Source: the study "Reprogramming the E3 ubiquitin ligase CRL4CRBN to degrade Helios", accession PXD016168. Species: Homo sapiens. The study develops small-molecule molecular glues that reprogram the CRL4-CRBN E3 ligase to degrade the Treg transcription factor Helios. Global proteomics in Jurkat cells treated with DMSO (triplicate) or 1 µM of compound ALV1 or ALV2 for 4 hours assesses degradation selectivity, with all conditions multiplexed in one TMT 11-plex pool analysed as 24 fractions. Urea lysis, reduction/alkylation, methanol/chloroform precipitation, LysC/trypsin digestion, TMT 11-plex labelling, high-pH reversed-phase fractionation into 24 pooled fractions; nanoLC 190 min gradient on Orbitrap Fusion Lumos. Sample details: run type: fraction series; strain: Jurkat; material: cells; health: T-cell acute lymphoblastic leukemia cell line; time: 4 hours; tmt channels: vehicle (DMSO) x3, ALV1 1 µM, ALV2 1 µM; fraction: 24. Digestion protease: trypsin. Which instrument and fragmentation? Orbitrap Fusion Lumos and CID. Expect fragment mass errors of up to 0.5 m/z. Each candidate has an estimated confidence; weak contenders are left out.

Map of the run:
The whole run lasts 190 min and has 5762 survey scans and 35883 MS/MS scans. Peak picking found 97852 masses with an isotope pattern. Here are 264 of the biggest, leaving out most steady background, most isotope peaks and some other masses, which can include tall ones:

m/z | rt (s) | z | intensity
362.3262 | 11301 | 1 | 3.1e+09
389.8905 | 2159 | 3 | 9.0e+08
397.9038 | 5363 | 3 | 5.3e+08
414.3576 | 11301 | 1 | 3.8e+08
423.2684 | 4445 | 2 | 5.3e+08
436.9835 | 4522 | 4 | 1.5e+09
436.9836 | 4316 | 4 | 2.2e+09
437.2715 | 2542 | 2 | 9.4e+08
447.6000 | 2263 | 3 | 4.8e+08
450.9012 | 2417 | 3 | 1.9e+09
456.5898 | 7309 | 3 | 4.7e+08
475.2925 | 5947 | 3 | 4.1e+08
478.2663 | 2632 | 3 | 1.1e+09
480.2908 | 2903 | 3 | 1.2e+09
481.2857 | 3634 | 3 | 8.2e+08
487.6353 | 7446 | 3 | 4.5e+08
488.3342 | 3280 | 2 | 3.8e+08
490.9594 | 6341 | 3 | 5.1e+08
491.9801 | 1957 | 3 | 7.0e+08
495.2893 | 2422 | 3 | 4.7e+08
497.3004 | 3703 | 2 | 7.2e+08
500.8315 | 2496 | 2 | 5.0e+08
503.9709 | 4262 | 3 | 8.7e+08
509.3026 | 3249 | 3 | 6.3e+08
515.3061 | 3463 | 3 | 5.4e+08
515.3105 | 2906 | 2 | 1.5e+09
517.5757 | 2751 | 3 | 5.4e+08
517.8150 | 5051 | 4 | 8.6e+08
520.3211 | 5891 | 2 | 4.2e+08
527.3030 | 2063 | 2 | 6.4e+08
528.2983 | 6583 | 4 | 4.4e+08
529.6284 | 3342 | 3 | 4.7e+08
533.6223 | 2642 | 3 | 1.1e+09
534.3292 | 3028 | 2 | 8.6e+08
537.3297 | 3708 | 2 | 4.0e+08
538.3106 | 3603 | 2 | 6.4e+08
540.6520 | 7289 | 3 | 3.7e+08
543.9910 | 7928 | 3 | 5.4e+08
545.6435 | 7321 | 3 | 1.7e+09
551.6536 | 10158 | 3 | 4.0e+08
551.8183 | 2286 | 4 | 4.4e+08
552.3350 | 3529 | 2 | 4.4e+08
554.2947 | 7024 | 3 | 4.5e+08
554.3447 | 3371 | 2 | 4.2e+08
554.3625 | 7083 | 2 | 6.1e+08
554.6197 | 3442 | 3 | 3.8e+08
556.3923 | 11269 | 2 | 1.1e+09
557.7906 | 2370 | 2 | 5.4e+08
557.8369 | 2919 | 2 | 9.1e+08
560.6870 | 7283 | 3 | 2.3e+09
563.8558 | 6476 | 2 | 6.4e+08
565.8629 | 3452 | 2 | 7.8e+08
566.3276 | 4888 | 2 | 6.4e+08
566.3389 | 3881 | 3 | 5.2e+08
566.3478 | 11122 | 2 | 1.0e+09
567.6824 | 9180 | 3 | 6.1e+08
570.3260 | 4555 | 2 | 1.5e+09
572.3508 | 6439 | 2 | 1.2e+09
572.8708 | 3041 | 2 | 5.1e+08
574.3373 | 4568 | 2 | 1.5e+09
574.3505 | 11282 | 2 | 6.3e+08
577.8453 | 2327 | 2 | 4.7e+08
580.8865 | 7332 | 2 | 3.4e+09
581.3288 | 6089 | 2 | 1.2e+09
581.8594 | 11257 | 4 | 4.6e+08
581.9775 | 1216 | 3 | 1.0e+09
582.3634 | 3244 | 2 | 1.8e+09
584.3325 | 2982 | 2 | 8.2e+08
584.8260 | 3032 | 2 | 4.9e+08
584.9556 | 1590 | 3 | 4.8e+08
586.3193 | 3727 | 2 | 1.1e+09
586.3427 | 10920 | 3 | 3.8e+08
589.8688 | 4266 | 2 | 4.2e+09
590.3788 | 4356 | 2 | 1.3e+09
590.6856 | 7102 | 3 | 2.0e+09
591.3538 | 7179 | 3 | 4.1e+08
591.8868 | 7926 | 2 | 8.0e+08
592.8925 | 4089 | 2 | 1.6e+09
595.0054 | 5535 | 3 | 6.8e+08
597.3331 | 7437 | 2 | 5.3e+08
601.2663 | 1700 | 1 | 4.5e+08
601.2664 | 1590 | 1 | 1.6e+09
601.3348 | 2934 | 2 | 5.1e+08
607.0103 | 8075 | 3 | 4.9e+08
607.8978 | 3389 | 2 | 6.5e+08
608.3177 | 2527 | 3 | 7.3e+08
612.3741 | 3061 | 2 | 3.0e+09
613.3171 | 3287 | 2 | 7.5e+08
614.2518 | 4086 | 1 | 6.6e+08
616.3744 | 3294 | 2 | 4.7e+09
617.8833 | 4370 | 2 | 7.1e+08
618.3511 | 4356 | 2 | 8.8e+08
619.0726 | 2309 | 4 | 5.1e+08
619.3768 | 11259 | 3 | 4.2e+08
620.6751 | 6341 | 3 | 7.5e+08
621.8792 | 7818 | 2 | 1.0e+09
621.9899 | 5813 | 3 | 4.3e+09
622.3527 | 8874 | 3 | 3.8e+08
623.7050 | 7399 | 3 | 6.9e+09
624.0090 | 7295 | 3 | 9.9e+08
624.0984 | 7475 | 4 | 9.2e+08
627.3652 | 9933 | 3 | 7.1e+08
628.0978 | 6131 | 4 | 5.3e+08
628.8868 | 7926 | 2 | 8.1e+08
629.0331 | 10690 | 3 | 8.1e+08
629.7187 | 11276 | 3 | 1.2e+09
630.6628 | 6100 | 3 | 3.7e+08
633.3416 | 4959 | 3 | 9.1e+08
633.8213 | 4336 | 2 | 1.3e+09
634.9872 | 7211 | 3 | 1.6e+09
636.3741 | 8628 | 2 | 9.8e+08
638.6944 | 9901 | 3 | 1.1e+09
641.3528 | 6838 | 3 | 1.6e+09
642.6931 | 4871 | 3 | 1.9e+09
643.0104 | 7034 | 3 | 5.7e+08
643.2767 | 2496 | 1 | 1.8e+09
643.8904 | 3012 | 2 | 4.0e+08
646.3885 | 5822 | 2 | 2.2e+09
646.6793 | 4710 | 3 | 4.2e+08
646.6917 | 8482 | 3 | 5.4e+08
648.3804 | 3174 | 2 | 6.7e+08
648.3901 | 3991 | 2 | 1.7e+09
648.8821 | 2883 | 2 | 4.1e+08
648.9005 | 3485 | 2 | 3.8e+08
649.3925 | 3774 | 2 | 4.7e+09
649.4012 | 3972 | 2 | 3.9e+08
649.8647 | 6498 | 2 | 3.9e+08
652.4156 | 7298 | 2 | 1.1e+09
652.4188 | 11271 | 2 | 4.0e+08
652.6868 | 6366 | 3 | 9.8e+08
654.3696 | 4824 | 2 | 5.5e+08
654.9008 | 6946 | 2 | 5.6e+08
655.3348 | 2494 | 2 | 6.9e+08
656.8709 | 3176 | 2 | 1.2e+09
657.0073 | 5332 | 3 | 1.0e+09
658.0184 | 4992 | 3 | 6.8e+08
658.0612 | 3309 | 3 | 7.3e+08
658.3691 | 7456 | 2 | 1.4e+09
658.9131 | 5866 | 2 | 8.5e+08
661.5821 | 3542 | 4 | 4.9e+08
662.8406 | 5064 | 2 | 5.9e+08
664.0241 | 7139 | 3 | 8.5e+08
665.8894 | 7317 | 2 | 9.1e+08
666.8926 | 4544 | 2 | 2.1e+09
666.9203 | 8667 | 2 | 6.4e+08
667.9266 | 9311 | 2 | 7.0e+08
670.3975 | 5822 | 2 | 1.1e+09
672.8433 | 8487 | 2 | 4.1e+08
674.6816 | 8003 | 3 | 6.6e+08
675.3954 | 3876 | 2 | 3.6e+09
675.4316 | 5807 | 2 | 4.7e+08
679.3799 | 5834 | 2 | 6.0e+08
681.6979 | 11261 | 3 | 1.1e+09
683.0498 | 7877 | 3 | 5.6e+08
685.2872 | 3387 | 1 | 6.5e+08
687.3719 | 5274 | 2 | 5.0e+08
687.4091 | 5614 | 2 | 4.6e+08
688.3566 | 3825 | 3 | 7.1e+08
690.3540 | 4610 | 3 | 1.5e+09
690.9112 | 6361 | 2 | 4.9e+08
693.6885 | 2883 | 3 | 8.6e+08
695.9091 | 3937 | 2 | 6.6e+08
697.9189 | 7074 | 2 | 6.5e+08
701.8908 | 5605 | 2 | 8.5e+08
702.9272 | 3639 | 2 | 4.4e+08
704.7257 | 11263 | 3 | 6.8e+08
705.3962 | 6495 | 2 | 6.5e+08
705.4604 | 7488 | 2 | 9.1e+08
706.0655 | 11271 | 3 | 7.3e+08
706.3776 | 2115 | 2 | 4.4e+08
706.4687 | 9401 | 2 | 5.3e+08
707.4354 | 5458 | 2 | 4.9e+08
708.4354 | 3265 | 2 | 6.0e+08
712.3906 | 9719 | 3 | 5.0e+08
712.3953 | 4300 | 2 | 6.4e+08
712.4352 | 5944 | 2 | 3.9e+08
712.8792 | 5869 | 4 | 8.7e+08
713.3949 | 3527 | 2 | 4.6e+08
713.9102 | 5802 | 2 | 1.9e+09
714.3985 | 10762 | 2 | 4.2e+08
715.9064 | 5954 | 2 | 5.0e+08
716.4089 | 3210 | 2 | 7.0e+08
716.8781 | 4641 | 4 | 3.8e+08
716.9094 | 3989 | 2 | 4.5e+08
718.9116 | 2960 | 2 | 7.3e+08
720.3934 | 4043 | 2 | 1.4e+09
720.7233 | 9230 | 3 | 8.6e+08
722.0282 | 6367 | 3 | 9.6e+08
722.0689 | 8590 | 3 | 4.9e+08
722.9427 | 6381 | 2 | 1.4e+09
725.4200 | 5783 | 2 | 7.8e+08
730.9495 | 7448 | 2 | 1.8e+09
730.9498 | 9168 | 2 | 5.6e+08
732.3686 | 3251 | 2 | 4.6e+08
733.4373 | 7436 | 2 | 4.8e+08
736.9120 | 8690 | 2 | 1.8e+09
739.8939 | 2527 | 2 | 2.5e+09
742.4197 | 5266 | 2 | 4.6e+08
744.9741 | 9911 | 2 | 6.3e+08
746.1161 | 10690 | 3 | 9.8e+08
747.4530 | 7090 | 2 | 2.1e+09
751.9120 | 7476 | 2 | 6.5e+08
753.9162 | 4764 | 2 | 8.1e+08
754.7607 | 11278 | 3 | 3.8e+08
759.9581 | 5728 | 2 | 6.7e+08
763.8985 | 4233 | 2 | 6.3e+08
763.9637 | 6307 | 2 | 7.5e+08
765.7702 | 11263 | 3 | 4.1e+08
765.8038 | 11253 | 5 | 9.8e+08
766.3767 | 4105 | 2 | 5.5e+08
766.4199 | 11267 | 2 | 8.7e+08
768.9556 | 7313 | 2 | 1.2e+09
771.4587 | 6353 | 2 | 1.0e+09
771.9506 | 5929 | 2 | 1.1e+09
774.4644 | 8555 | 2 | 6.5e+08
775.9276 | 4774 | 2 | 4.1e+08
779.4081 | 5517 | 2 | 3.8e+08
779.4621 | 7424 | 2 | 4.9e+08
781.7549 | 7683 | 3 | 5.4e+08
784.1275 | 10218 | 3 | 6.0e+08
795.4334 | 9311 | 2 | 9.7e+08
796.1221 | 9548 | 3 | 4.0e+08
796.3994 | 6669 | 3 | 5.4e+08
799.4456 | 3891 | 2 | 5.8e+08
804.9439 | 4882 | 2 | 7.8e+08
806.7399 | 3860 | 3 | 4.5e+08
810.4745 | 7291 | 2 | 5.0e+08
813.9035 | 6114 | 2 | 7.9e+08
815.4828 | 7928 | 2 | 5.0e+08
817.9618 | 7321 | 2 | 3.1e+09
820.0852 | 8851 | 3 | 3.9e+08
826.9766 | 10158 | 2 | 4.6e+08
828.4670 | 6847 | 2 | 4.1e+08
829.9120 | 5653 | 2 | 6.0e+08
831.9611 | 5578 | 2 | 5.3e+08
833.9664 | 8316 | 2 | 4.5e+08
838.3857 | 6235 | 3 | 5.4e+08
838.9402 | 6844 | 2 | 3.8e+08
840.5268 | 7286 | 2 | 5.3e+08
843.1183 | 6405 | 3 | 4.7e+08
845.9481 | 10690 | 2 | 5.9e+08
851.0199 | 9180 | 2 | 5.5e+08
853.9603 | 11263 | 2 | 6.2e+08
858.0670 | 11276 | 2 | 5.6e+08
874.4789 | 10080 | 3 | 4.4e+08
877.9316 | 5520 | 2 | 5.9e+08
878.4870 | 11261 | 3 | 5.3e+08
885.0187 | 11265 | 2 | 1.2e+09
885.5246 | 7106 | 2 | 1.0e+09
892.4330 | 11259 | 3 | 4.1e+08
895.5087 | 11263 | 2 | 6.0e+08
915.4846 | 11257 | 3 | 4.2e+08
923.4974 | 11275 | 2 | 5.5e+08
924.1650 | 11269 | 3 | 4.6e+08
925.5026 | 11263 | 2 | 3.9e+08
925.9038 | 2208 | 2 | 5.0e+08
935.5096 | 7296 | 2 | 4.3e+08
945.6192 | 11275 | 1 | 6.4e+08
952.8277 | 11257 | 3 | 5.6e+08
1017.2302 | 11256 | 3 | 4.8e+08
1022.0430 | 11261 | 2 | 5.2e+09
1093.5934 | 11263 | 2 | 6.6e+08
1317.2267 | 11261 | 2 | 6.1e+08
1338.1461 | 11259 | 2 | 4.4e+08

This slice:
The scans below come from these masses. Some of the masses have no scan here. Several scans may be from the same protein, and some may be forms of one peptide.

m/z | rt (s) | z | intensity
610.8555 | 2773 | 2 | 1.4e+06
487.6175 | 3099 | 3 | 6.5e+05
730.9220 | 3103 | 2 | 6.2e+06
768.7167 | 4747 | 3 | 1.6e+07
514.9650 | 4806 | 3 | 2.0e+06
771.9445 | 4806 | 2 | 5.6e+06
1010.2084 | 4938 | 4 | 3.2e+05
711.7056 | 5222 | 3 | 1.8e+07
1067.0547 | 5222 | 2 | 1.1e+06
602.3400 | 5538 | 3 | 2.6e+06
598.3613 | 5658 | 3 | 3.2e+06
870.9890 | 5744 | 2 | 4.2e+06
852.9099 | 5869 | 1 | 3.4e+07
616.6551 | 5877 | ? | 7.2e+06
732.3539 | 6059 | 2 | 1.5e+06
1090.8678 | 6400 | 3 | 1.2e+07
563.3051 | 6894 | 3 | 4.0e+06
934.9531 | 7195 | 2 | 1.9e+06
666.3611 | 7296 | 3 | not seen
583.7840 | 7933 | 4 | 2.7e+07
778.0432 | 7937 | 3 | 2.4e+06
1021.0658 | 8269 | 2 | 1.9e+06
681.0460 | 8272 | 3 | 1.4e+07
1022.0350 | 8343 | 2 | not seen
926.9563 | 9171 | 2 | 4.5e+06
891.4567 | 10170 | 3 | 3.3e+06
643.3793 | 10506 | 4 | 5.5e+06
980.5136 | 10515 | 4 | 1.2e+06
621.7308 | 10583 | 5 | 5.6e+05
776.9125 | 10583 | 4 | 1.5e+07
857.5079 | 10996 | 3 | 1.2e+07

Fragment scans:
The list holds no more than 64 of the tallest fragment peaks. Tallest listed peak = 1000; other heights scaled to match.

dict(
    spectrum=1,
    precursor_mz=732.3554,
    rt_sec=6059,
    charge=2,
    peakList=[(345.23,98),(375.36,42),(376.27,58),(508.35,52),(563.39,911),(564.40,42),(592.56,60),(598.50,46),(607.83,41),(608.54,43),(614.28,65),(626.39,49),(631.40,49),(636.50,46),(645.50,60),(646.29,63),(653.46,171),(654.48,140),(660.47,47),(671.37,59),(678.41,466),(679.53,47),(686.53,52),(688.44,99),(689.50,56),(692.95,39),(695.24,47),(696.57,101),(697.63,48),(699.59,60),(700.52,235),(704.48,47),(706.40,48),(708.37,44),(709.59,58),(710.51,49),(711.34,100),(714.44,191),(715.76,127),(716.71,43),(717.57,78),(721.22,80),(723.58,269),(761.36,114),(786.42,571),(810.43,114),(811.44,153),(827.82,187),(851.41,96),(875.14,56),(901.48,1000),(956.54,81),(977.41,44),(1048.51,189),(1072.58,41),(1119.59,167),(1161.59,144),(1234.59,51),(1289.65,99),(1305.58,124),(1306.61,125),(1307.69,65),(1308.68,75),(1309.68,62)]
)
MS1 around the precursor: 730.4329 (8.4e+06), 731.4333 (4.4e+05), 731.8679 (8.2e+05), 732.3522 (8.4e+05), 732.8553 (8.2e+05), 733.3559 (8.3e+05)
Call: (+229.16)-DYYDDFLQR, 98%
Protein: Ankyrin repeat and BTB/POZ domain-containing protein 1 (ABTB1, Q969K4)
Marked peaks:
345.23: b1
508.35: b2
563.39: y4
564.40: y4 isotope
653.46: b3-H2O
660.47: y5-H2O
671.37: b3
678.41: y5
679.53: y5 isotope
723.58: parent-H2O++
786.42: b4
901.48: b5
956.54: y7
1048.51: b6
1119.59: y8
1161.59: b7
1289.65: b8

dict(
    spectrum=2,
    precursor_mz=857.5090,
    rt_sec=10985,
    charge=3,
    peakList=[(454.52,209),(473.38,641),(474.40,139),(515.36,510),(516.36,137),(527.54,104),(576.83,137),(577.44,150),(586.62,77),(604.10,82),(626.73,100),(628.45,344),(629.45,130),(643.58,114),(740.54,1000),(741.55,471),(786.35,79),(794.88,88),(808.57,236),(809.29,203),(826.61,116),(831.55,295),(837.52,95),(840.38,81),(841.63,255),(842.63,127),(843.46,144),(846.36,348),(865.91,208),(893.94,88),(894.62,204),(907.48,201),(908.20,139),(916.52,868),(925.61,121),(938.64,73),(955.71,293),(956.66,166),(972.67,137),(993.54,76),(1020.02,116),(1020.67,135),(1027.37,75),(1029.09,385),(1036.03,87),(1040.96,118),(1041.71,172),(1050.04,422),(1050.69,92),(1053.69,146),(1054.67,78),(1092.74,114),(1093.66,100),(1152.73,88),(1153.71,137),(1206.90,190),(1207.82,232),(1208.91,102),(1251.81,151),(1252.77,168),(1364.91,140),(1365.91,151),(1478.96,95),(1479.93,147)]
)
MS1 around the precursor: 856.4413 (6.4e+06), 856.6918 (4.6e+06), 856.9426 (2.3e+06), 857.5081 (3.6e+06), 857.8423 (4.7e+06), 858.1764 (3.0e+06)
Call: (+229.16)-GLDIPTVQVVINHNTPGLPK(+229.16), 99%
Protein: Probable ATP-dependent RNA helicase DDX49 (DDX49, Q9Y6V7)
Marked peaks:
473.38: y2
474.40: y2 isotope
515.36: b3
516.36: b3 isotope
586.62: y3
604.10: y9++
626.73: b10++
628.45: b4
629.45: b4 isotope
643.58: y4
740.54: y5
741.55: y5 isotope
808.57: b13++ or b6-H2O
826.61: b6
841.63: y6
842.63: y6 isotope
925.61: b7
938.64: y7-NH3
955.71: y7 or b16-H2O++
993.54: b17++
1029.09: y17++
1050.04: b18++
1053.69: b8
1054.67: b8 isotope
1092.74: y8
1093.66: y8 isotope
1152.73: b9
1251.81: b10
1364.91: b11
1478.96: b12

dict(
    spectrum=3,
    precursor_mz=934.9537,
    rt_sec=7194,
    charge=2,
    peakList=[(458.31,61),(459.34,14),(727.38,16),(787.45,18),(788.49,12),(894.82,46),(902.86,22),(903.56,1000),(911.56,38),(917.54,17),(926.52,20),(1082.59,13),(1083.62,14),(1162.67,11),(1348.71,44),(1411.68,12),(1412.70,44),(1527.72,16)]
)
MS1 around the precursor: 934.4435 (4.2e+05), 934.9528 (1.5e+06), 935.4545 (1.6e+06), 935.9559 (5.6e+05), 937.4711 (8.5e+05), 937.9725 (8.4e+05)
Call: (+229.16)-LDWM(+15.99)YQGPGGMVNR, 60%
Protein: Pre-mRNA-splicing factor CWC25 homolog (CWC25, Q9NXE8), if the peptide is right
Marked peaks:
458.31: b2
459.34: b2 isotope
1082.59: b6

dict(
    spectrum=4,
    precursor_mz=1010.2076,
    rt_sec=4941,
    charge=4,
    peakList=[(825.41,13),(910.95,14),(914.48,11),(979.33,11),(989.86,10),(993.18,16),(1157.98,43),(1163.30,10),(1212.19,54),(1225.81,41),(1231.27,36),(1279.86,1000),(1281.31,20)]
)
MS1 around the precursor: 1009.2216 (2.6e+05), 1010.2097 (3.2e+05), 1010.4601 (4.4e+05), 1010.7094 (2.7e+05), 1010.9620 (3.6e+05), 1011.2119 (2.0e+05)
Call: (+229.16)-M(+15.99)GDMGPRGAINMGDAFSPAPAGNQGPPPMMGMNMNNR with an M+3 precursor, 10% / (+229.16)-MGDM(+15.99)GPRGAINMGDAFSPAPAGNQGPPPMMGMNMNNR with an M+3 precursor, 10% / (+229.16)-MGDMGPRGAINM(+15.99)GDAFSPAPAGNQGPPPMMGMNMNNR with an M+3 precursor, 10% / (+229.16)-MGDMGPRGAINMGDAFSPAPAGNQGPPPM(+15.99)MGMNMNNR with an M+3 precursor, 5%
The fragments leave the site open.
Protein: Paraspeckle component 1 (PSPC1, Q8WXF1), if the peptide is right
Marked peaks, taking the likeliest candidate:
1231.27: b23++
1279.86: y25++

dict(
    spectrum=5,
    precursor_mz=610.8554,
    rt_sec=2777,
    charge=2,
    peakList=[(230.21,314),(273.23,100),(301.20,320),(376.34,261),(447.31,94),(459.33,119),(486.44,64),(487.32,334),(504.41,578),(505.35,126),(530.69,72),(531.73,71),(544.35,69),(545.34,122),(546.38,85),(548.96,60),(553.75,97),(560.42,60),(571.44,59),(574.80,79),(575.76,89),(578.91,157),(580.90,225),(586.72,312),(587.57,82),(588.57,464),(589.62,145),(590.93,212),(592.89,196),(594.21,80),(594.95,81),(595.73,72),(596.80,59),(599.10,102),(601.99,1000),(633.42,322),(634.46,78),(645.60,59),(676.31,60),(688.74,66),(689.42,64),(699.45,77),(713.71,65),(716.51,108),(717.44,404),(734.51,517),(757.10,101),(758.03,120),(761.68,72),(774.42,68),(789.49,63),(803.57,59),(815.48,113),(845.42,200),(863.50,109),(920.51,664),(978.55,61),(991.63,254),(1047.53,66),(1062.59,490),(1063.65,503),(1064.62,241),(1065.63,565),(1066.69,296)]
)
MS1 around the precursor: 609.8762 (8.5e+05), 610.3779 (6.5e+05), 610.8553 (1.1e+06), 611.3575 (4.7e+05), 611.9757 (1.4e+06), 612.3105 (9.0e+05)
Call: (+229.16)-AWTEGAK(+229.16), 95%
Protein: Spindle and centriole-associated protein 1 (SPICE1, Q8N0Z3)
Marked peaks:
273.23: a1
301.20: b1
376.34: y1
447.31: y2
459.33: a2
486.44: y3-H2O
487.32: b2
504.41: y3
505.35: y3 isotope
560.42: a3
588.57: b3
589.62: b3 isotope
601.99: parent-H2O++
633.42: y4
634.46: y4 isotope
689.42: a4
699.45: b4-H2O
716.51: y5-H2O
717.44: b4
734.51: y5
774.42: b5
845.42: b6
920.51: y6

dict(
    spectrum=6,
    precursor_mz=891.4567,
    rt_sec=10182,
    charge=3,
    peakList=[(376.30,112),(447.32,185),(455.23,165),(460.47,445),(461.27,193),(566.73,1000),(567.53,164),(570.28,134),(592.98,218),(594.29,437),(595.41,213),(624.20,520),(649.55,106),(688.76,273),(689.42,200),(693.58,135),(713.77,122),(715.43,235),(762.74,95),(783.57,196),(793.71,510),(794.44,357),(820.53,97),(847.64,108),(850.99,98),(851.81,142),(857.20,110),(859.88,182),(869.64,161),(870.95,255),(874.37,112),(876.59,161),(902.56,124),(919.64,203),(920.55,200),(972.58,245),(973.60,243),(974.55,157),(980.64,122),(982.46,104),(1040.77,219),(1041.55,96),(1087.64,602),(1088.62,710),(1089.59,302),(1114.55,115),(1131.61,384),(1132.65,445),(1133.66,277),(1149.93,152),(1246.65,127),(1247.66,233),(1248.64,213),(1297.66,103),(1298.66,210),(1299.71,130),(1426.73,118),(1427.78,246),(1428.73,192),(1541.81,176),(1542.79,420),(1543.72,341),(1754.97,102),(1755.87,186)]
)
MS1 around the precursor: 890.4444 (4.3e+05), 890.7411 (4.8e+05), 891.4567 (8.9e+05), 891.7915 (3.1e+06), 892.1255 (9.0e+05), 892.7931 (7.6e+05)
Call: (+229.16)-VGTVEWADPIEDPDPEVM(+15.99)AK(+229.16), 99%
Protein: Heterogeneous nuclear ribonucleoprotein Q (SYNCRIP, O60506)
Marked peaks:
376.30: y1
447.32: y2
460.47: y6++
592.98: b9++
594.29: y3
595.41: y3 isotope
649.55: b10++
688.76: y10++
713.77: b11++
715.43: b5
793.71: y12++
850.99: y13++
902.56: y6-NH3
919.64: y6
972.58: b7
1087.64: b8
1114.55: y8-NH3
1131.61: y8
1246.65: y9
1297.66: b10
1426.73: b11
1541.81: b12

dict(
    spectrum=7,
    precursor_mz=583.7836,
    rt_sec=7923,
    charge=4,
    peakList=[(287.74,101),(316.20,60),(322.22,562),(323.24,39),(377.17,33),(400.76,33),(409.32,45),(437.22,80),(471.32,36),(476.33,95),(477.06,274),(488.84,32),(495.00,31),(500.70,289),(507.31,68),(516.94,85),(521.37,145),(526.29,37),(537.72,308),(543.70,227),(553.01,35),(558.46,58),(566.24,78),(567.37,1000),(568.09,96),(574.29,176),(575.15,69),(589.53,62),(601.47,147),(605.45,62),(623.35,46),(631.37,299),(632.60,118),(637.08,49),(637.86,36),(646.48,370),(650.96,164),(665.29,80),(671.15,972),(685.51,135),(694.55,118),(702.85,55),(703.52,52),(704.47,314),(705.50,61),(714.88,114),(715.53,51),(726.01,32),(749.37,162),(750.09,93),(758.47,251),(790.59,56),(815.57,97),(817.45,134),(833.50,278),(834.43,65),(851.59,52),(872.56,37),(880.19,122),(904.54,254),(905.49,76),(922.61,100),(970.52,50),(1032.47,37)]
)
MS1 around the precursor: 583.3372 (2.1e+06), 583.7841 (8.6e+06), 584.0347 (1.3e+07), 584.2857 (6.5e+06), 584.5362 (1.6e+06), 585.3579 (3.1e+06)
Call: (+229.16)-FVIDEAHC(+57.02)VSQWGHDFR, 99%
Protein: RecQ-like DNA helicase BLM (BLM, P54132)
Marked peaks:
287.74: y4++
316.20: y5++
322.22: y2
409.32: y6++
437.22: y3
476.33: b2
477.06: y11+++
500.70: y12+++
516.94: y8++
521.37: b7++
543.70: y13+++
566.24: y9++
574.29: y4
575.15: y4 isotope
589.53: b3
601.47: b8++
631.37: y5
646.48: y10++
650.96: b9++
671.15: b15+++
685.51: b10-H2O++
694.55: b10++
704.47: b4
705.50: b4 isotope
714.88: y11++
749.37: b11-H2O++
758.47: b11++
817.45: y6
833.50: b5
834.43: b5 isotope
851.59: b12++
872.56: y14++
880.19: b13++
904.54: b6
905.49: b6 isotope
1032.47: y8

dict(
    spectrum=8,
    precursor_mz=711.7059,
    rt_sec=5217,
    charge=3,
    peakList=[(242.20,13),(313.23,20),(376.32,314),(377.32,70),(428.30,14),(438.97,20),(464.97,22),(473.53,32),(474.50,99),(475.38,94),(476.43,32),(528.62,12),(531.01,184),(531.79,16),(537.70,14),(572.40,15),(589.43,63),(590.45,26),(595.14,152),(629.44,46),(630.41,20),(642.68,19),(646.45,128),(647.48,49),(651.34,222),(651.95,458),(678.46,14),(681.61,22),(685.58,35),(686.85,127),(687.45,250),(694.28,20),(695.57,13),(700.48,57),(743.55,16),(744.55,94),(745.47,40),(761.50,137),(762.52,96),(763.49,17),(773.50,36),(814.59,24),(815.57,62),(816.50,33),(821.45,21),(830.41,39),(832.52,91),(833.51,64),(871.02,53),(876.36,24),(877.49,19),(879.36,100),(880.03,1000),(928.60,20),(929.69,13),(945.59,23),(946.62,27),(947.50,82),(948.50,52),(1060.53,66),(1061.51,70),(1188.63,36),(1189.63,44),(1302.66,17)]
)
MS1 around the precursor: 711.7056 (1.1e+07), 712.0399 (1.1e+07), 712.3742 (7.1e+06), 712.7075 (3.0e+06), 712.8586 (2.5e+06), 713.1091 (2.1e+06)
Call: (+229.16)-QDC(+57.02)DQALQLADGNVK(+229.16), 99%
Protein: Sperm-associated antigen 1 (SPAG1, Q07617)
Marked peaks:
376.32: y1
377.32: y1 isotope
473.53: y7++
474.50: b6++
475.38: y2
476.43: y2 isotope
531.01: b7++
589.43: y3
590.45: y3 isotope
595.14: b8++
646.45: y4
647.48: y4 isotope
651.34: b9++
686.85: b10++
744.55: b11++
761.50: y5
814.59: y6-H2O
815.57: y6-NH3
816.50: y6-NH3 isotope
832.52: y6
876.36: b5
879.36: b14++
928.60: y7-NH3
929.69: y7-NH3 isotope
945.59: y7
947.50: b6
948.50: b6 isotope
1060.53: b7
1188.63: b8

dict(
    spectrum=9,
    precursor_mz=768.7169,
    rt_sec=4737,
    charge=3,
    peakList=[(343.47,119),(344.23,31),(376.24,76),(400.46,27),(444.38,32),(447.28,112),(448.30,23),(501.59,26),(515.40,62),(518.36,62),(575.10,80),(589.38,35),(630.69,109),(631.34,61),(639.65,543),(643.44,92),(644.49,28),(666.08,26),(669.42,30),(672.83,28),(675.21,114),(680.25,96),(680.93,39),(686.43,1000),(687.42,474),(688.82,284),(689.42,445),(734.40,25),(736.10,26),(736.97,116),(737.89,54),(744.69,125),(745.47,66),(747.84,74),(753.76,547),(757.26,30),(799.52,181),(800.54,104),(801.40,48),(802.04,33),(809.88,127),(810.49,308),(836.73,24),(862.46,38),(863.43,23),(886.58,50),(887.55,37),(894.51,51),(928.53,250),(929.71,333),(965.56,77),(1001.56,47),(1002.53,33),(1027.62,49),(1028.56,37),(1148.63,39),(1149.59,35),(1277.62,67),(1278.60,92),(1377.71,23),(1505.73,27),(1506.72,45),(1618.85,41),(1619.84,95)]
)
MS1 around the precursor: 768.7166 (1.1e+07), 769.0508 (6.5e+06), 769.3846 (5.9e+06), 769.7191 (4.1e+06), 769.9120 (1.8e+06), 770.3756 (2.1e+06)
Call: (+229.16)-ITAQENDM(+15.99)EVELPAAANSR, 99%
Protein: Kinesin-like protein KIF2C (KIF2C, Q99661)
Marked peaks:
376.24: y3
400.46: y8++
444.38: b2
447.28: y4
448.30: y4 isotope
515.40: b3
518.36: y5
589.38: y6
630.69: b9-H2O++ or b9-NH3++
639.65: b9++
643.44: b4
644.49: b4 isotope
669.42: y7-NH3
680.25: b10-H2O++ or b10-NH3++
686.43: y7
687.42: y7 isotope
688.82: b10++
753.76: b11++
799.52: y8
800.54: y8 isotope
809.88: b12++
886.58: b6
928.53: y9
929.71: b15++
1001.56: b7
1002.53: b7 isotope
1027.62: y10
1028.56: y10 isotope
1148.63: b8
1149.59: b8 isotope
1277.62: b9
1505.73: b11
1618.85: b12

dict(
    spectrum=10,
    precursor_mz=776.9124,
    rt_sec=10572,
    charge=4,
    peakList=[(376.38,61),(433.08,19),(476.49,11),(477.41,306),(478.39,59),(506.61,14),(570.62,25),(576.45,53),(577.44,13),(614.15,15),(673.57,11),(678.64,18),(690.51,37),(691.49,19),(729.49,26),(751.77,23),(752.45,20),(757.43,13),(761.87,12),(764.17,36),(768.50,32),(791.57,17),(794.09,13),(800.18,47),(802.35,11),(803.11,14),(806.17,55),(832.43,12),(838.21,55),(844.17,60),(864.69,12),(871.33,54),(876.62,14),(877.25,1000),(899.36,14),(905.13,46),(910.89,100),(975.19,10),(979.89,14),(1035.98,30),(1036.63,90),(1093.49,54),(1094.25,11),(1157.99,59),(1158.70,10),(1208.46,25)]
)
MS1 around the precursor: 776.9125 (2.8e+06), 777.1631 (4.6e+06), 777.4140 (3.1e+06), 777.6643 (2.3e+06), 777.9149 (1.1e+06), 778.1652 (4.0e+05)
Call: (+229.16)-HLSLALFQSFETGHC(+57.02)LNETNVTK(+229.16), 99%
Protein: Diacylglycerol kinase alpha (DGKA, P23743)
Marked peaks:
376.38: y1
477.41: y2
478.39: y2 isotope
570.62: b8++
576.45: y3
577.44: y3 isotope
690.51: y4
691.49: y4 isotope
877.25: b21+++
910.89: b22+++
1035.98: b16++
1208.46: b19++

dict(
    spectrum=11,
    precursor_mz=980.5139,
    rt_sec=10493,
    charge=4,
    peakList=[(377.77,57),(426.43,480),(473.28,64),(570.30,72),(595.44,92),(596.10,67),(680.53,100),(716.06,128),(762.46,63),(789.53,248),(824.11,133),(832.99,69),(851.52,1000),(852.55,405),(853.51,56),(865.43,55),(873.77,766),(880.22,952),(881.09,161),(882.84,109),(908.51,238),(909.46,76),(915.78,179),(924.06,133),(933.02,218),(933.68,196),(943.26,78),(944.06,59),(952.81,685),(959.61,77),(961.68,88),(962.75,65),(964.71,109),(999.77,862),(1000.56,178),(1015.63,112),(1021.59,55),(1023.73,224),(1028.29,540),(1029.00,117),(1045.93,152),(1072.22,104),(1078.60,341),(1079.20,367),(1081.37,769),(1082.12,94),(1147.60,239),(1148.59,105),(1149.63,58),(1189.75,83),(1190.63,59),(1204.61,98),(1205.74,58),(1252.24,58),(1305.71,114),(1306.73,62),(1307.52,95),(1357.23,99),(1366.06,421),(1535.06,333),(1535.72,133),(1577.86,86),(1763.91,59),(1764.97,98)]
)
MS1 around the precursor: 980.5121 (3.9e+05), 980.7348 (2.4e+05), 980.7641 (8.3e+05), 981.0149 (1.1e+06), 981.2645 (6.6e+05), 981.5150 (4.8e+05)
Call: (+229.16)-ETSTNGPVSQEAFSVTGPAAPGC(+57.02)VGVPGALPPPSPK(+229.16), 90%
Protein: E3 ubiquitin-protein ligase ZNF598 (ZNF598, Q86UK7)
Marked peaks:
377.77: y5++
426.43: y6++
473.28: y2
595.44: y10++
680.53: b11++
716.06: b12++
762.46: b5
789.53: b13++
832.99: b14++
851.52: y6
852.55: y6 isotope
880.22: y16++
915.78: y17++
933.02: b16++
961.68: b17++
964.71: y7
999.77: y19++
1015.63: b8
1028.29: y20++
1045.93: b19++
1072.22: b20-H2O++
1078.60: y21++
1081.37: b20++
1189.75: y10
1190.63: y10 isotope
1366.06: b26++
1535.06: b30++
1577.86: b13
1763.91: b15

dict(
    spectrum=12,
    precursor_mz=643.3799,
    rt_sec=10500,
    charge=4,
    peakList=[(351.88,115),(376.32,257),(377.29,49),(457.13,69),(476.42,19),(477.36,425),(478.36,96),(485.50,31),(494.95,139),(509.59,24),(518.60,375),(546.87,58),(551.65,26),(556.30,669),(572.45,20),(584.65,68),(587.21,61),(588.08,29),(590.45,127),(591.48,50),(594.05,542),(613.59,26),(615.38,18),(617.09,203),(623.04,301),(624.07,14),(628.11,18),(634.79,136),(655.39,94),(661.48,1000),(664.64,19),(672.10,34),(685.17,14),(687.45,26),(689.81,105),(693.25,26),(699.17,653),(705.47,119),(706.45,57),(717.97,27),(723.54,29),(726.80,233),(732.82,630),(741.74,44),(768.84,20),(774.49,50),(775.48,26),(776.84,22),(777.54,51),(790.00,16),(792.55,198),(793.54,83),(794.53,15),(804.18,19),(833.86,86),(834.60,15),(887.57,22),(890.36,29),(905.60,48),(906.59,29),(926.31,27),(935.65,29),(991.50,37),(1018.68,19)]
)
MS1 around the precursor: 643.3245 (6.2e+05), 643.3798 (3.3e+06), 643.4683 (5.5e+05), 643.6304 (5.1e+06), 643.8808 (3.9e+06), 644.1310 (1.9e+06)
Call: (+229.16)-K(+229.16)N(+0.98)GGLGHMNIALLSDLTK(+229.16), 90% / (+229.16)-K(+229.16)NGGLGHMN(+0.98)IALLSDLTK(+229.16), 5%
The fragments leave the site open.
Protein: Thioredoxin-dependent peroxide reductase, mitochondrial (PRDX3, P30048)
Marked peaks, taking the likeliest candidate:
351.88: b2++
376.32: y1
377.29: y1 isotope
477.36: y2
478.36: y2 isotope
494.95: b10+++
518.60: b11+++
556.30: b12+++
572.45: y3-H2O
590.45: y3
591.48: y3 isotope
594.05: b13+++
623.04: b14+++
687.45: y4-H2O
699.17: b16+++
705.47: y4
706.45: y4 isotope
732.82: b17+++ or b10-H2O++
774.49: y5-H2O
792.55: y5
793.54: y5 isotope
833.86: b12++
887.57: y6-H2O
905.60: y6
1018.68: y7

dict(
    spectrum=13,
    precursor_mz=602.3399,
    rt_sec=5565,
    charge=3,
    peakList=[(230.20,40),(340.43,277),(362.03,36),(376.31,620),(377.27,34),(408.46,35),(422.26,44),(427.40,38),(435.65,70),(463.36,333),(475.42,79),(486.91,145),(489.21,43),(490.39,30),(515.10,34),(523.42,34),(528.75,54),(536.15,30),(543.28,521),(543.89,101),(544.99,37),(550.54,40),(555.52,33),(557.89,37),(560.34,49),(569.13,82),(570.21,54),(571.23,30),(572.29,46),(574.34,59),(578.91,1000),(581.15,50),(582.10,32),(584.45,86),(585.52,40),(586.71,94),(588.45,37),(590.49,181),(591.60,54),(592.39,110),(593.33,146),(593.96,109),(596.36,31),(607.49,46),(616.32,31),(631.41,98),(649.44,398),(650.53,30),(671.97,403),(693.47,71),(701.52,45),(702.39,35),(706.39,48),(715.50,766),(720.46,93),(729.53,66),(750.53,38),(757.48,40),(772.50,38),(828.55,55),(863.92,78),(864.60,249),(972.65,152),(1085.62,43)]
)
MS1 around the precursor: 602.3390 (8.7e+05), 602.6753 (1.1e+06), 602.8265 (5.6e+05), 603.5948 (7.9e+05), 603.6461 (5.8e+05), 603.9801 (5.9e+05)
Call: (+229.16)-QATLEAEIAGESK(+229.16), 99%
Protein: Valine--tRNA ligase, mitochondrial (VARS2, Q5ST30)
Marked peaks:
376.31: y1
377.27: y1 isotope
422.26: b6++
463.36: y2
486.91: b7++
543.28: b8++
574.34: y3-H2O
578.91: b9++
592.39: y3
607.49: b10++
631.41: y4-H2O
649.44: y4
650.53: y4 isotope
671.97: b11++
715.50: b12++
720.46: y5
772.50: b5
972.65: b7
1085.62: b8

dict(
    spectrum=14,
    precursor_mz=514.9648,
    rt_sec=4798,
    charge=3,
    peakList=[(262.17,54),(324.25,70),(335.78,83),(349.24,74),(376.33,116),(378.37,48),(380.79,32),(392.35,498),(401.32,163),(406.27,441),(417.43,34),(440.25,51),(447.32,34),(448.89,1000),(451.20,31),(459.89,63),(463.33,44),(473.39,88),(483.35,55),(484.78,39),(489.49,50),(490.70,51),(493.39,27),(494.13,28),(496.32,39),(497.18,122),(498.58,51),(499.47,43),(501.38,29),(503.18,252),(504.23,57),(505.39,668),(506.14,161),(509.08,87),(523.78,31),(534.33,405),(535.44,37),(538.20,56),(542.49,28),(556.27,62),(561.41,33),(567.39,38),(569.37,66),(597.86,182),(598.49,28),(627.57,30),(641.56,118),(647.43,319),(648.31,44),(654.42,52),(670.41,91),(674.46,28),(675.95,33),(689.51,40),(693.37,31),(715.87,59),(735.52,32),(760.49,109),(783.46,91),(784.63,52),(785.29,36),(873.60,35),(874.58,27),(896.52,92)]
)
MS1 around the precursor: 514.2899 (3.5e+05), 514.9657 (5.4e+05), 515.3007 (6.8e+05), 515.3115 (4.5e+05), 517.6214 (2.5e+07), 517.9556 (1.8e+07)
Call: (+229.16)-SPQQLLLQGSSR, 99%
Protein: Protein unc-13 homolog B (UNC13B, O14795)
Marked peaks:
262.17: y2
324.25: y6++
335.78: b4++
349.24: y3
380.79: y7++
392.35: b5++
406.27: y4
448.89: b6++
501.38: y9++
505.39: b7++
509.08: parent-H2O+++
534.33: y5
535.44: y5 isotope
542.49: b3
597.86: b9++
641.56: b10++
647.43: y6
648.31: y6 isotope
670.41: b4
760.49: y7
783.46: b5
784.63: b5 isotope
873.60: y8
896.52: b6

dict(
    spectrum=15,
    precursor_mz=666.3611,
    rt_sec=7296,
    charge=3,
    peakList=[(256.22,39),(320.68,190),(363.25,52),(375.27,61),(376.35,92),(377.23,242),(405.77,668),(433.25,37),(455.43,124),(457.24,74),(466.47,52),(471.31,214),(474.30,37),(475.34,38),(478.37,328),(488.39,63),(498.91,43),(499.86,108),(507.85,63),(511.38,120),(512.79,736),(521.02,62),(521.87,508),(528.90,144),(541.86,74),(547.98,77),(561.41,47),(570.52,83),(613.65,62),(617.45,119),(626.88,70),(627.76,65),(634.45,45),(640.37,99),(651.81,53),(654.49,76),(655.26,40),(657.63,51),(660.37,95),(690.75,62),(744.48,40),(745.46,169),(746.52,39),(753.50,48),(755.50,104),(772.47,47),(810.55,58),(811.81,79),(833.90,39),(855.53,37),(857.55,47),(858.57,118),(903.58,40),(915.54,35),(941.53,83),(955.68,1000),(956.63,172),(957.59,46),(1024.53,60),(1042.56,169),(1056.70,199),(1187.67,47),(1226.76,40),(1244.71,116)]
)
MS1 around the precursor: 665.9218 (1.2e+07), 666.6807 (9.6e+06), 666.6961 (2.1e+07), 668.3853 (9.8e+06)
Call: (+229.16)-SGHELGMTPLQELSLR, 99%
Protein: Brefeldin A-inhibited guanine nucleotide-exchange protein 2 (ARFGEF2, Q9Y6D5)
Marked peaks:
256.22: b3++
320.68: b4++
375.27: y3
377.23: b5++
405.77: b6++
471.31: y4-NH3 or b7++
478.37: y8++
488.39: y4
511.38: b3
512.79: b8-H2O++
521.87: b8++
528.90: y9++
570.52: b9++
617.45: y5
626.88: b10++
640.37: b4
660.37: parent-H2O+++
745.46: y6
753.50: b5
755.50: b12++
810.55: b6
855.53: b14++
858.57: y7
941.53: b7
955.68: y8
956.63: y8 isotope
1024.53: b8-H2O
1042.56: b8
1056.70: y9
1187.67: y10
1244.71: y11

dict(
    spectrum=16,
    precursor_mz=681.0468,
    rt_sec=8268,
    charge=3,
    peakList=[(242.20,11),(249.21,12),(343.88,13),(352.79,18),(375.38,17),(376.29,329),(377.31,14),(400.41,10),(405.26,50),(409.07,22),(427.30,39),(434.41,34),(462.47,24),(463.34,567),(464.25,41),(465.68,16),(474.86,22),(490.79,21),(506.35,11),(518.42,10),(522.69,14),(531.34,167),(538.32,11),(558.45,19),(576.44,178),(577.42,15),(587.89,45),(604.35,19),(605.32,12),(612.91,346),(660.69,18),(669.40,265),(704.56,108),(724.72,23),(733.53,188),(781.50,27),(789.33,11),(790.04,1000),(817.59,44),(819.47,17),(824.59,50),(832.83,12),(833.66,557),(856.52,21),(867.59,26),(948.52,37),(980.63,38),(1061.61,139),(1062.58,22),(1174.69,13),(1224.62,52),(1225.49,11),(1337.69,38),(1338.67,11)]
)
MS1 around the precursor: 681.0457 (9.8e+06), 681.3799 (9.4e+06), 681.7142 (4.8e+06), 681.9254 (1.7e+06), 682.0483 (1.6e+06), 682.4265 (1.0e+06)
Call: (+229.16)-TDSEATNIYLQLSK(+229.16), 99%
Protein: RecQ-like DNA helicase BLM (BLM, P54132)
Marked peaks:
376.29: y1
377.31: y1 isotope
463.34: y2
464.25: y2 isotope
474.86: b7++
490.79: y6++
531.34: b8++
576.44: y3
577.42: y3 isotope
612.91: b9++
669.40: b10++
704.56: y4
733.53: b11++ or b5
790.04: b12++
817.59: y5
824.59: b13-H2O++
833.66: b13++
948.52: b7
980.63: y6
1061.61: b8
1062.58: b8 isotope
1224.62: b9
1225.49: b9 isotope
1337.69: b10
1338.67: b10 isotope

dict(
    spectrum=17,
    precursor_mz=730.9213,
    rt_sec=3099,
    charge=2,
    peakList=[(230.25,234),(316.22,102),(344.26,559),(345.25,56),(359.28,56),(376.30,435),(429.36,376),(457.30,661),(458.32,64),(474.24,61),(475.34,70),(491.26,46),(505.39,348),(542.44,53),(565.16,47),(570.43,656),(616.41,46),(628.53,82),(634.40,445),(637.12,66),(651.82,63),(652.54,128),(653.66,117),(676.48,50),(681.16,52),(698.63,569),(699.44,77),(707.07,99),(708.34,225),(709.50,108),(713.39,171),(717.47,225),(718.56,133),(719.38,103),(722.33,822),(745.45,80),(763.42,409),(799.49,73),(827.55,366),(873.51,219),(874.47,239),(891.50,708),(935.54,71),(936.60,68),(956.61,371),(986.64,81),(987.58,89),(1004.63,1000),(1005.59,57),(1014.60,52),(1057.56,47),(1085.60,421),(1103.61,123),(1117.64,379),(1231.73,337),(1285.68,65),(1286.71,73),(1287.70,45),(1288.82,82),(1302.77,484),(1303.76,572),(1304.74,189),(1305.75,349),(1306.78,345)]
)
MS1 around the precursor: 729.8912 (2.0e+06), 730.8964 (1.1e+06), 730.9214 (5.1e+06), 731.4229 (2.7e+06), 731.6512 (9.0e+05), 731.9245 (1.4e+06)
Call: (+229.16)-NIIQEEEK(+229.16), 99%
Protein: Deubiquitinase MYSM1 (MYSM1, Q5VVJ2)
Marked peaks:
316.22: a1
344.26: b1
359.28: y1-NH3
376.30: y1
429.36: a2
457.30: b2
458.32: b2 isotope
505.39: y2
542.44: a3
570.43: b3
616.41: y3-H2O
634.40: y3
698.63: b4
699.44: b4 isotope
722.33: parent-H2O++
745.45: y4-H2O
763.42: y4
799.49: a5
827.55: b5
873.51: y5-H2O
874.47: y5-NH3
891.50: y5
956.61: b6
986.64: y6-H2O
987.58: y6-NH3
1004.63: y6
1005.59: y6 isotope
1057.56: a7
1085.60: b7
1117.64: y7

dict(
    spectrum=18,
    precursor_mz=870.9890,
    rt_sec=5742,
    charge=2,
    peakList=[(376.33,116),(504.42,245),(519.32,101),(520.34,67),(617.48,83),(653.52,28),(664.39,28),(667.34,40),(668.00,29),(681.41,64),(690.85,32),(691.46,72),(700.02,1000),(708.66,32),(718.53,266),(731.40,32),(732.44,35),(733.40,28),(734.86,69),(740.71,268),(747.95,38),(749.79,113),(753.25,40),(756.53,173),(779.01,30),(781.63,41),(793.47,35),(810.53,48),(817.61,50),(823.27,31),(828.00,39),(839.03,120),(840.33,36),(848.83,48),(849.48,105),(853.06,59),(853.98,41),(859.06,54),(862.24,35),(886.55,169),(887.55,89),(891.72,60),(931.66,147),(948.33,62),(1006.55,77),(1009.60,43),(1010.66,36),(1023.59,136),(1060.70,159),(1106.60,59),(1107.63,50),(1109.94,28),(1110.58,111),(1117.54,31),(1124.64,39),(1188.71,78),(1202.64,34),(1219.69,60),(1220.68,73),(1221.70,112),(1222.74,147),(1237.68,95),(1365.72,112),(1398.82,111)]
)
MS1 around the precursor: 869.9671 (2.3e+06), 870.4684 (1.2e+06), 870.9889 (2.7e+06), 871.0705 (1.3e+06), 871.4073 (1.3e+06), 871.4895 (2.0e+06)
Call: DNLPLQENVTIQK(+229.16), 99%
Protein: Kinesin-like protein KIF2C (KIF2C, Q99661)
Marked peaks:
376.33: y1
504.42: y2
617.48: y3
664.39: b6-NH3
681.41: b6
700.02: y10++
718.53: y4
756.53: y11++
793.47: b7-NH3
810.53: b7
817.61: y5
862.24: parent-H2O++
931.66: y6
1006.55: b9-NH3
1023.59: b9
1060.70: y7
1106.60: b10-H2O
1124.64: b10
1188.71: y8
1219.69: b11-H2O
1220.68: b11-NH3
1237.68: b11
1365.72: b12
1398.82: y10

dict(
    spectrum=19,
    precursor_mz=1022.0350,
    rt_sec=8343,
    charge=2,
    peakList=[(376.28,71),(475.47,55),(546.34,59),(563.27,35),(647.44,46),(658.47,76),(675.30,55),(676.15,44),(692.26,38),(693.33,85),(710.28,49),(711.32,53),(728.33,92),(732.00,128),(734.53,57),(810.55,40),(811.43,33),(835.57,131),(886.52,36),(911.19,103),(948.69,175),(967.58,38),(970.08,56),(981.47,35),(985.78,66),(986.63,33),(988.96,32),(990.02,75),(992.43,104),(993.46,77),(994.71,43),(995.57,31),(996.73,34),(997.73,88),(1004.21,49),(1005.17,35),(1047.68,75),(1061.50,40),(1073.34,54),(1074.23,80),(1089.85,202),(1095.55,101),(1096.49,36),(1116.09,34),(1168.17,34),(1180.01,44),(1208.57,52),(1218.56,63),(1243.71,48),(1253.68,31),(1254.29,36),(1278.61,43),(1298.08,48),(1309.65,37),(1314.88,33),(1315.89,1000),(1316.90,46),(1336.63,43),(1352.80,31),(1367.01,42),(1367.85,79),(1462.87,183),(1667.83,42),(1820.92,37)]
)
Call: NESSYFPGNVLTSTAVK(+229.16), 99%
Protein: RecQ-like DNA helicase BLM (BLM, P54132)
Marked peaks:
376.28: y1
475.47: y2
546.34: y3
563.27: b5-H2O
647.44: y4
658.47: y11++
710.28: b6-H2O
711.32: b6-NH3
728.33: b6
732.00: y12++
734.53: y5
835.57: y6
948.69: y7
1047.68: y8
1095.55: b10
1096.49: b10 isotope
1208.57: b11
1309.65: b12
1315.89: y11
1316.90: y11 isotope
1462.87: y12
1667.83: b16

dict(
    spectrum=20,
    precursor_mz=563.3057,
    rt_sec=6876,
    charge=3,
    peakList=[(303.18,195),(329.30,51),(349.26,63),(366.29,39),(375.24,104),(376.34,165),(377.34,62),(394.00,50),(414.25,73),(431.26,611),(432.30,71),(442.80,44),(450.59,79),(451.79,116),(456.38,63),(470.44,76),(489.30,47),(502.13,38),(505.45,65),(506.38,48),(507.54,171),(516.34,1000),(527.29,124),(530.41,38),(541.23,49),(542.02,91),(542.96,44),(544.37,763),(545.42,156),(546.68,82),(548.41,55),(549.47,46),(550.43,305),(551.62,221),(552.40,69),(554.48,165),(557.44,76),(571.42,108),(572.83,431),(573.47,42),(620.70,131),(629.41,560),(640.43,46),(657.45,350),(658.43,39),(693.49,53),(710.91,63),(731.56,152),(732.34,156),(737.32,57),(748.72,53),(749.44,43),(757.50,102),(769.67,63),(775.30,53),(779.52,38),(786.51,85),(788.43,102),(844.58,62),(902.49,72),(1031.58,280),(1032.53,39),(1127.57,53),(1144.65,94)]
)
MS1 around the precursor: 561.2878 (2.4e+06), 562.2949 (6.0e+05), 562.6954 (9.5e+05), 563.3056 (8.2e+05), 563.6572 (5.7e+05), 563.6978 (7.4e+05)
Call: (+229.16)-LLDC(+57.02)GNELLQQR, 99%
Protein: RecQ-like DNA helicase BLM (BLM, P54132)
Marked peaks:
303.18: y2
329.30: y5++
394.00: y6++
414.25: y3-NH3
431.26: y3
432.30: y3 isotope
451.79: b6++
456.38: b2
507.54: b7-H2O++
516.34: b7++
527.29: y4-NH3
544.37: y4
545.42: y4 isotope
550.43: y9-H2O++
571.42: b3
572.83: b8++
629.41: b9++
640.43: y5-NH3
657.45: y5
658.43: y5 isotope
693.49: b10++
731.56: b4
757.50: b11++
786.51: y6
788.43: b5
902.49: b6
1031.58: b7
1032.53: b7 isotope
1127.57: b8-NH3
1144.65: b8

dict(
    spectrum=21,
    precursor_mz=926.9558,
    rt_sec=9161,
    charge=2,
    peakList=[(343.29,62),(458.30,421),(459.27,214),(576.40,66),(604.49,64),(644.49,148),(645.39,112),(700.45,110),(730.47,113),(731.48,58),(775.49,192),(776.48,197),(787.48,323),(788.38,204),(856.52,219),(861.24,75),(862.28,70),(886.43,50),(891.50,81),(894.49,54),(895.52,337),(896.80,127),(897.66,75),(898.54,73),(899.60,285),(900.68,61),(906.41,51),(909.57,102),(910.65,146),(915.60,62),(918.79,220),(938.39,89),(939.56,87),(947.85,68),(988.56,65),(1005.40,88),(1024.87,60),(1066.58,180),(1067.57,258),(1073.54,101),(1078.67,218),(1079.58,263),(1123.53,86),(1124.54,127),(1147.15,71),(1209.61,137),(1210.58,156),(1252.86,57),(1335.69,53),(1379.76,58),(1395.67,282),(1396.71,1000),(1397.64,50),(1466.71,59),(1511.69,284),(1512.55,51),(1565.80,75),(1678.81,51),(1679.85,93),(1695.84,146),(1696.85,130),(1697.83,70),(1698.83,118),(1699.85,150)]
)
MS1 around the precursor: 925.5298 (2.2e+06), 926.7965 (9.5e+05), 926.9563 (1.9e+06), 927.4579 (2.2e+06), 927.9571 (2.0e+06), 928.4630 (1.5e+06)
Call: (+229.16)-LDWMYQGPGGMVNR, 99%
Protein: Pre-mRNA-splicing factor CWC25 homolog (CWC25, Q9NXE8)
Marked peaks:
343.29: b1
458.30: b2 or y9++
576.40: y5
644.49: b3
730.47: y7
731.48: y7 isotope
775.49: b4
787.48: y8
788.38: y8 isotope
915.60: y9
938.39: b5
1066.58: b6
1078.67: y10
1123.53: b7
1209.61: y11
1395.67: y12
1678.81: b13

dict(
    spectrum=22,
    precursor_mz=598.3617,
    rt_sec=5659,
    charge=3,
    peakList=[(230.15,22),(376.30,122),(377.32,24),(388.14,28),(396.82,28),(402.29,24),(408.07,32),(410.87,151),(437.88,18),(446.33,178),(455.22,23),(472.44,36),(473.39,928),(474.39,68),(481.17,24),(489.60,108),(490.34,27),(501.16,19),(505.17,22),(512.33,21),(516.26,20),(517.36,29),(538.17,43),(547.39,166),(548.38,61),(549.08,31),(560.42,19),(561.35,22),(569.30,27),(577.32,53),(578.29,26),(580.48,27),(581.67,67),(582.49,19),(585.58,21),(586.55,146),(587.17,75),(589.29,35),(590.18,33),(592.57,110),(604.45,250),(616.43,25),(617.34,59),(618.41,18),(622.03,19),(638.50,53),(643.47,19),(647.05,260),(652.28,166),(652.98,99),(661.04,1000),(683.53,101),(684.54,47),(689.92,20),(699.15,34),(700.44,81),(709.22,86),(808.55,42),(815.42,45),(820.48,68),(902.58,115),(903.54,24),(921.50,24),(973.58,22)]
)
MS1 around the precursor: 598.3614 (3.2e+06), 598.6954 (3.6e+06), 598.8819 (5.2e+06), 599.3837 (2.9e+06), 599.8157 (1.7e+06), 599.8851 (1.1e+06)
Call: (+229.16)-LLLNHASDNIPK(+229.16), 99%
Protein: DNA replication complex GINS protein PSF2 (GINS2, Q9Y248)
Marked peaks:
376.30: y1
377.32: y1 isotope
410.87: b5++
446.33: b6++
473.39: y2
474.39: y2 isotope
586.55: y3
592.57: parent-H2O+++
604.45: b9++
661.04: b10++
683.53: b4
684.54: b4 isotope
700.44: y4
709.22: b11++
902.58: y6
903.54: y6 isotope
973.58: y7

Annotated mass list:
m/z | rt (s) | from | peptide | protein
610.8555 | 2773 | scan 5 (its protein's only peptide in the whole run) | (+229.16)-AWTEGAK(+229.16) | SPICE1 (rests on one peptide)
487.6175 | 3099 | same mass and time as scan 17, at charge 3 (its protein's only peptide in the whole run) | (+229.16)-NIIQEEEK(+229.16) | MYSM1 (rests on one peptide)
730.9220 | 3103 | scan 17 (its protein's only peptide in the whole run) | (+229.16)-NIIQEEEK(+229.16) | MYSM1 (rests on one peptide)
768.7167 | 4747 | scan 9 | (+229.16)-ITAQENDM(+15.99)EVELPAAANSR | KIF2C
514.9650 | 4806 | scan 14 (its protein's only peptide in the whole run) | (+229.16)-SPQQLLLQGSSR | UNC13B (rests on one peptide)
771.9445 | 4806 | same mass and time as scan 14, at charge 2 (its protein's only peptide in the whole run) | (+229.16)-SPQQLLLQGSSR | UNC13B (rests on one peptide)
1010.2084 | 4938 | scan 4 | (+229.16)-M(+15.99)GDMGPRGAINMGDAFSPAPAGNQGPPPMMGMNMNNR with an M+3 precursor (only a guess) | PSPC1, if the peptide is right
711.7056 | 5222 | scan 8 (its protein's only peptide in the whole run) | (+229.16)-QDC(+57.02)DQALQLADGNVK(+229.16) | SPAG1 (rests on one peptide)
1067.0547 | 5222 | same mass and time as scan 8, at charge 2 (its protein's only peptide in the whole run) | (+229.16)-QDC(+57.02)DQALQLADGNVK(+229.16) | SPAG1 (rests on one peptide)
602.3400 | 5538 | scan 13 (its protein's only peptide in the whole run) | (+229.16)-QATLEAEIAGESK(+229.16) | VARS2 (rests on one peptide)
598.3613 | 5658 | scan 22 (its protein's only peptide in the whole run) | (+229.16)-LLLNHASDNIPK(+229.16) | GINS2 (rests on one peptide)
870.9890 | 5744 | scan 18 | DNLPLQENVTIQK(+229.16) | KIF2C
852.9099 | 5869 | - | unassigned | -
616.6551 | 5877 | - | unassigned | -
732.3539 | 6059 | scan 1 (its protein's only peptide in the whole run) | (+229.16)-DYYDDFLQR | ABTB1 (rests on one peptide)
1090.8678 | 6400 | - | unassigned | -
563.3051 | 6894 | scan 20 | (+229.16)-LLDC(+57.02)GNELLQQR | BLM
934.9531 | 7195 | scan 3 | (+229.16)-LDWM(+15.99)YQGPGGMVNR (uncertain) | CWC25, if the peptide is right
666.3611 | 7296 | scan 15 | (+229.16)-SGHELGMTPLQELSLR | ARFGEF2
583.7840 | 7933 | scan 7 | (+229.16)-FVIDEAHC(+57.02)VSQWGHDFR | BLM
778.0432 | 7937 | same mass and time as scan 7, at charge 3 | (+229.16)-FVIDEAHC(+57.02)VSQWGHDFR | BLM
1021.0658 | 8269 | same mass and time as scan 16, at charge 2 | (+229.16)-TDSEATNIYLQLSK(+229.16) | BLM
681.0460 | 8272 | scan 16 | (+229.16)-TDSEATNIYLQLSK(+229.16) | BLM
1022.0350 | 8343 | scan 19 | NESSYFPGNVLTSTAVK(+229.16) | BLM
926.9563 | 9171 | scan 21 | (+229.16)-LDWMYQGPGGMVNR | CWC25
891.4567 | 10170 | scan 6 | (+229.16)-VGTVEWADPIEDPDPEVM(+15.99)AK(+229.16) | SYNCRIP
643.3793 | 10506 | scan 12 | (+229.16)-K(+229.16)N(+0.98)GGLGHMNIALLSDLTK(+229.16) (site uncertain) | PRDX3
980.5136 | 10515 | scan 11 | (+229.16)-ETSTNGPVSQEAFSVTGPAAPGC(+57.02)VGVPGALPPPSPK(+229.16) | ZNF598
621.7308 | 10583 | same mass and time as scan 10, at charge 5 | (+229.16)-HLSLALFQSFETGHC(+57.02)LNETNVTK(+229.16) | DGKA
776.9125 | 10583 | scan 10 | (+229.16)-HLSLALFQSFETGHC(+57.02)LNETNVTK(+229.16) | DGKA
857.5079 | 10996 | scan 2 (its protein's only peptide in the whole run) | (+229.16)-GLDIPTVQVVINHNTPGLPK(+229.16) | DDX49 (rests on one peptide)

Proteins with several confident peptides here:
- Scans 7, 16, 19 and 20: 4 peptides of RecQ-like DNA helicase BLM (BLM, P54132). These scans cover residues 393-404, 515-531, 742-755 and 792-808 of its 1417 residues.
- Scans 9 and 18: 2 peptides of Kinesin-like protein KIF2C (KIF2C, Q99661). These scans cover residues 78-90 and 122-140 of its 725 residues.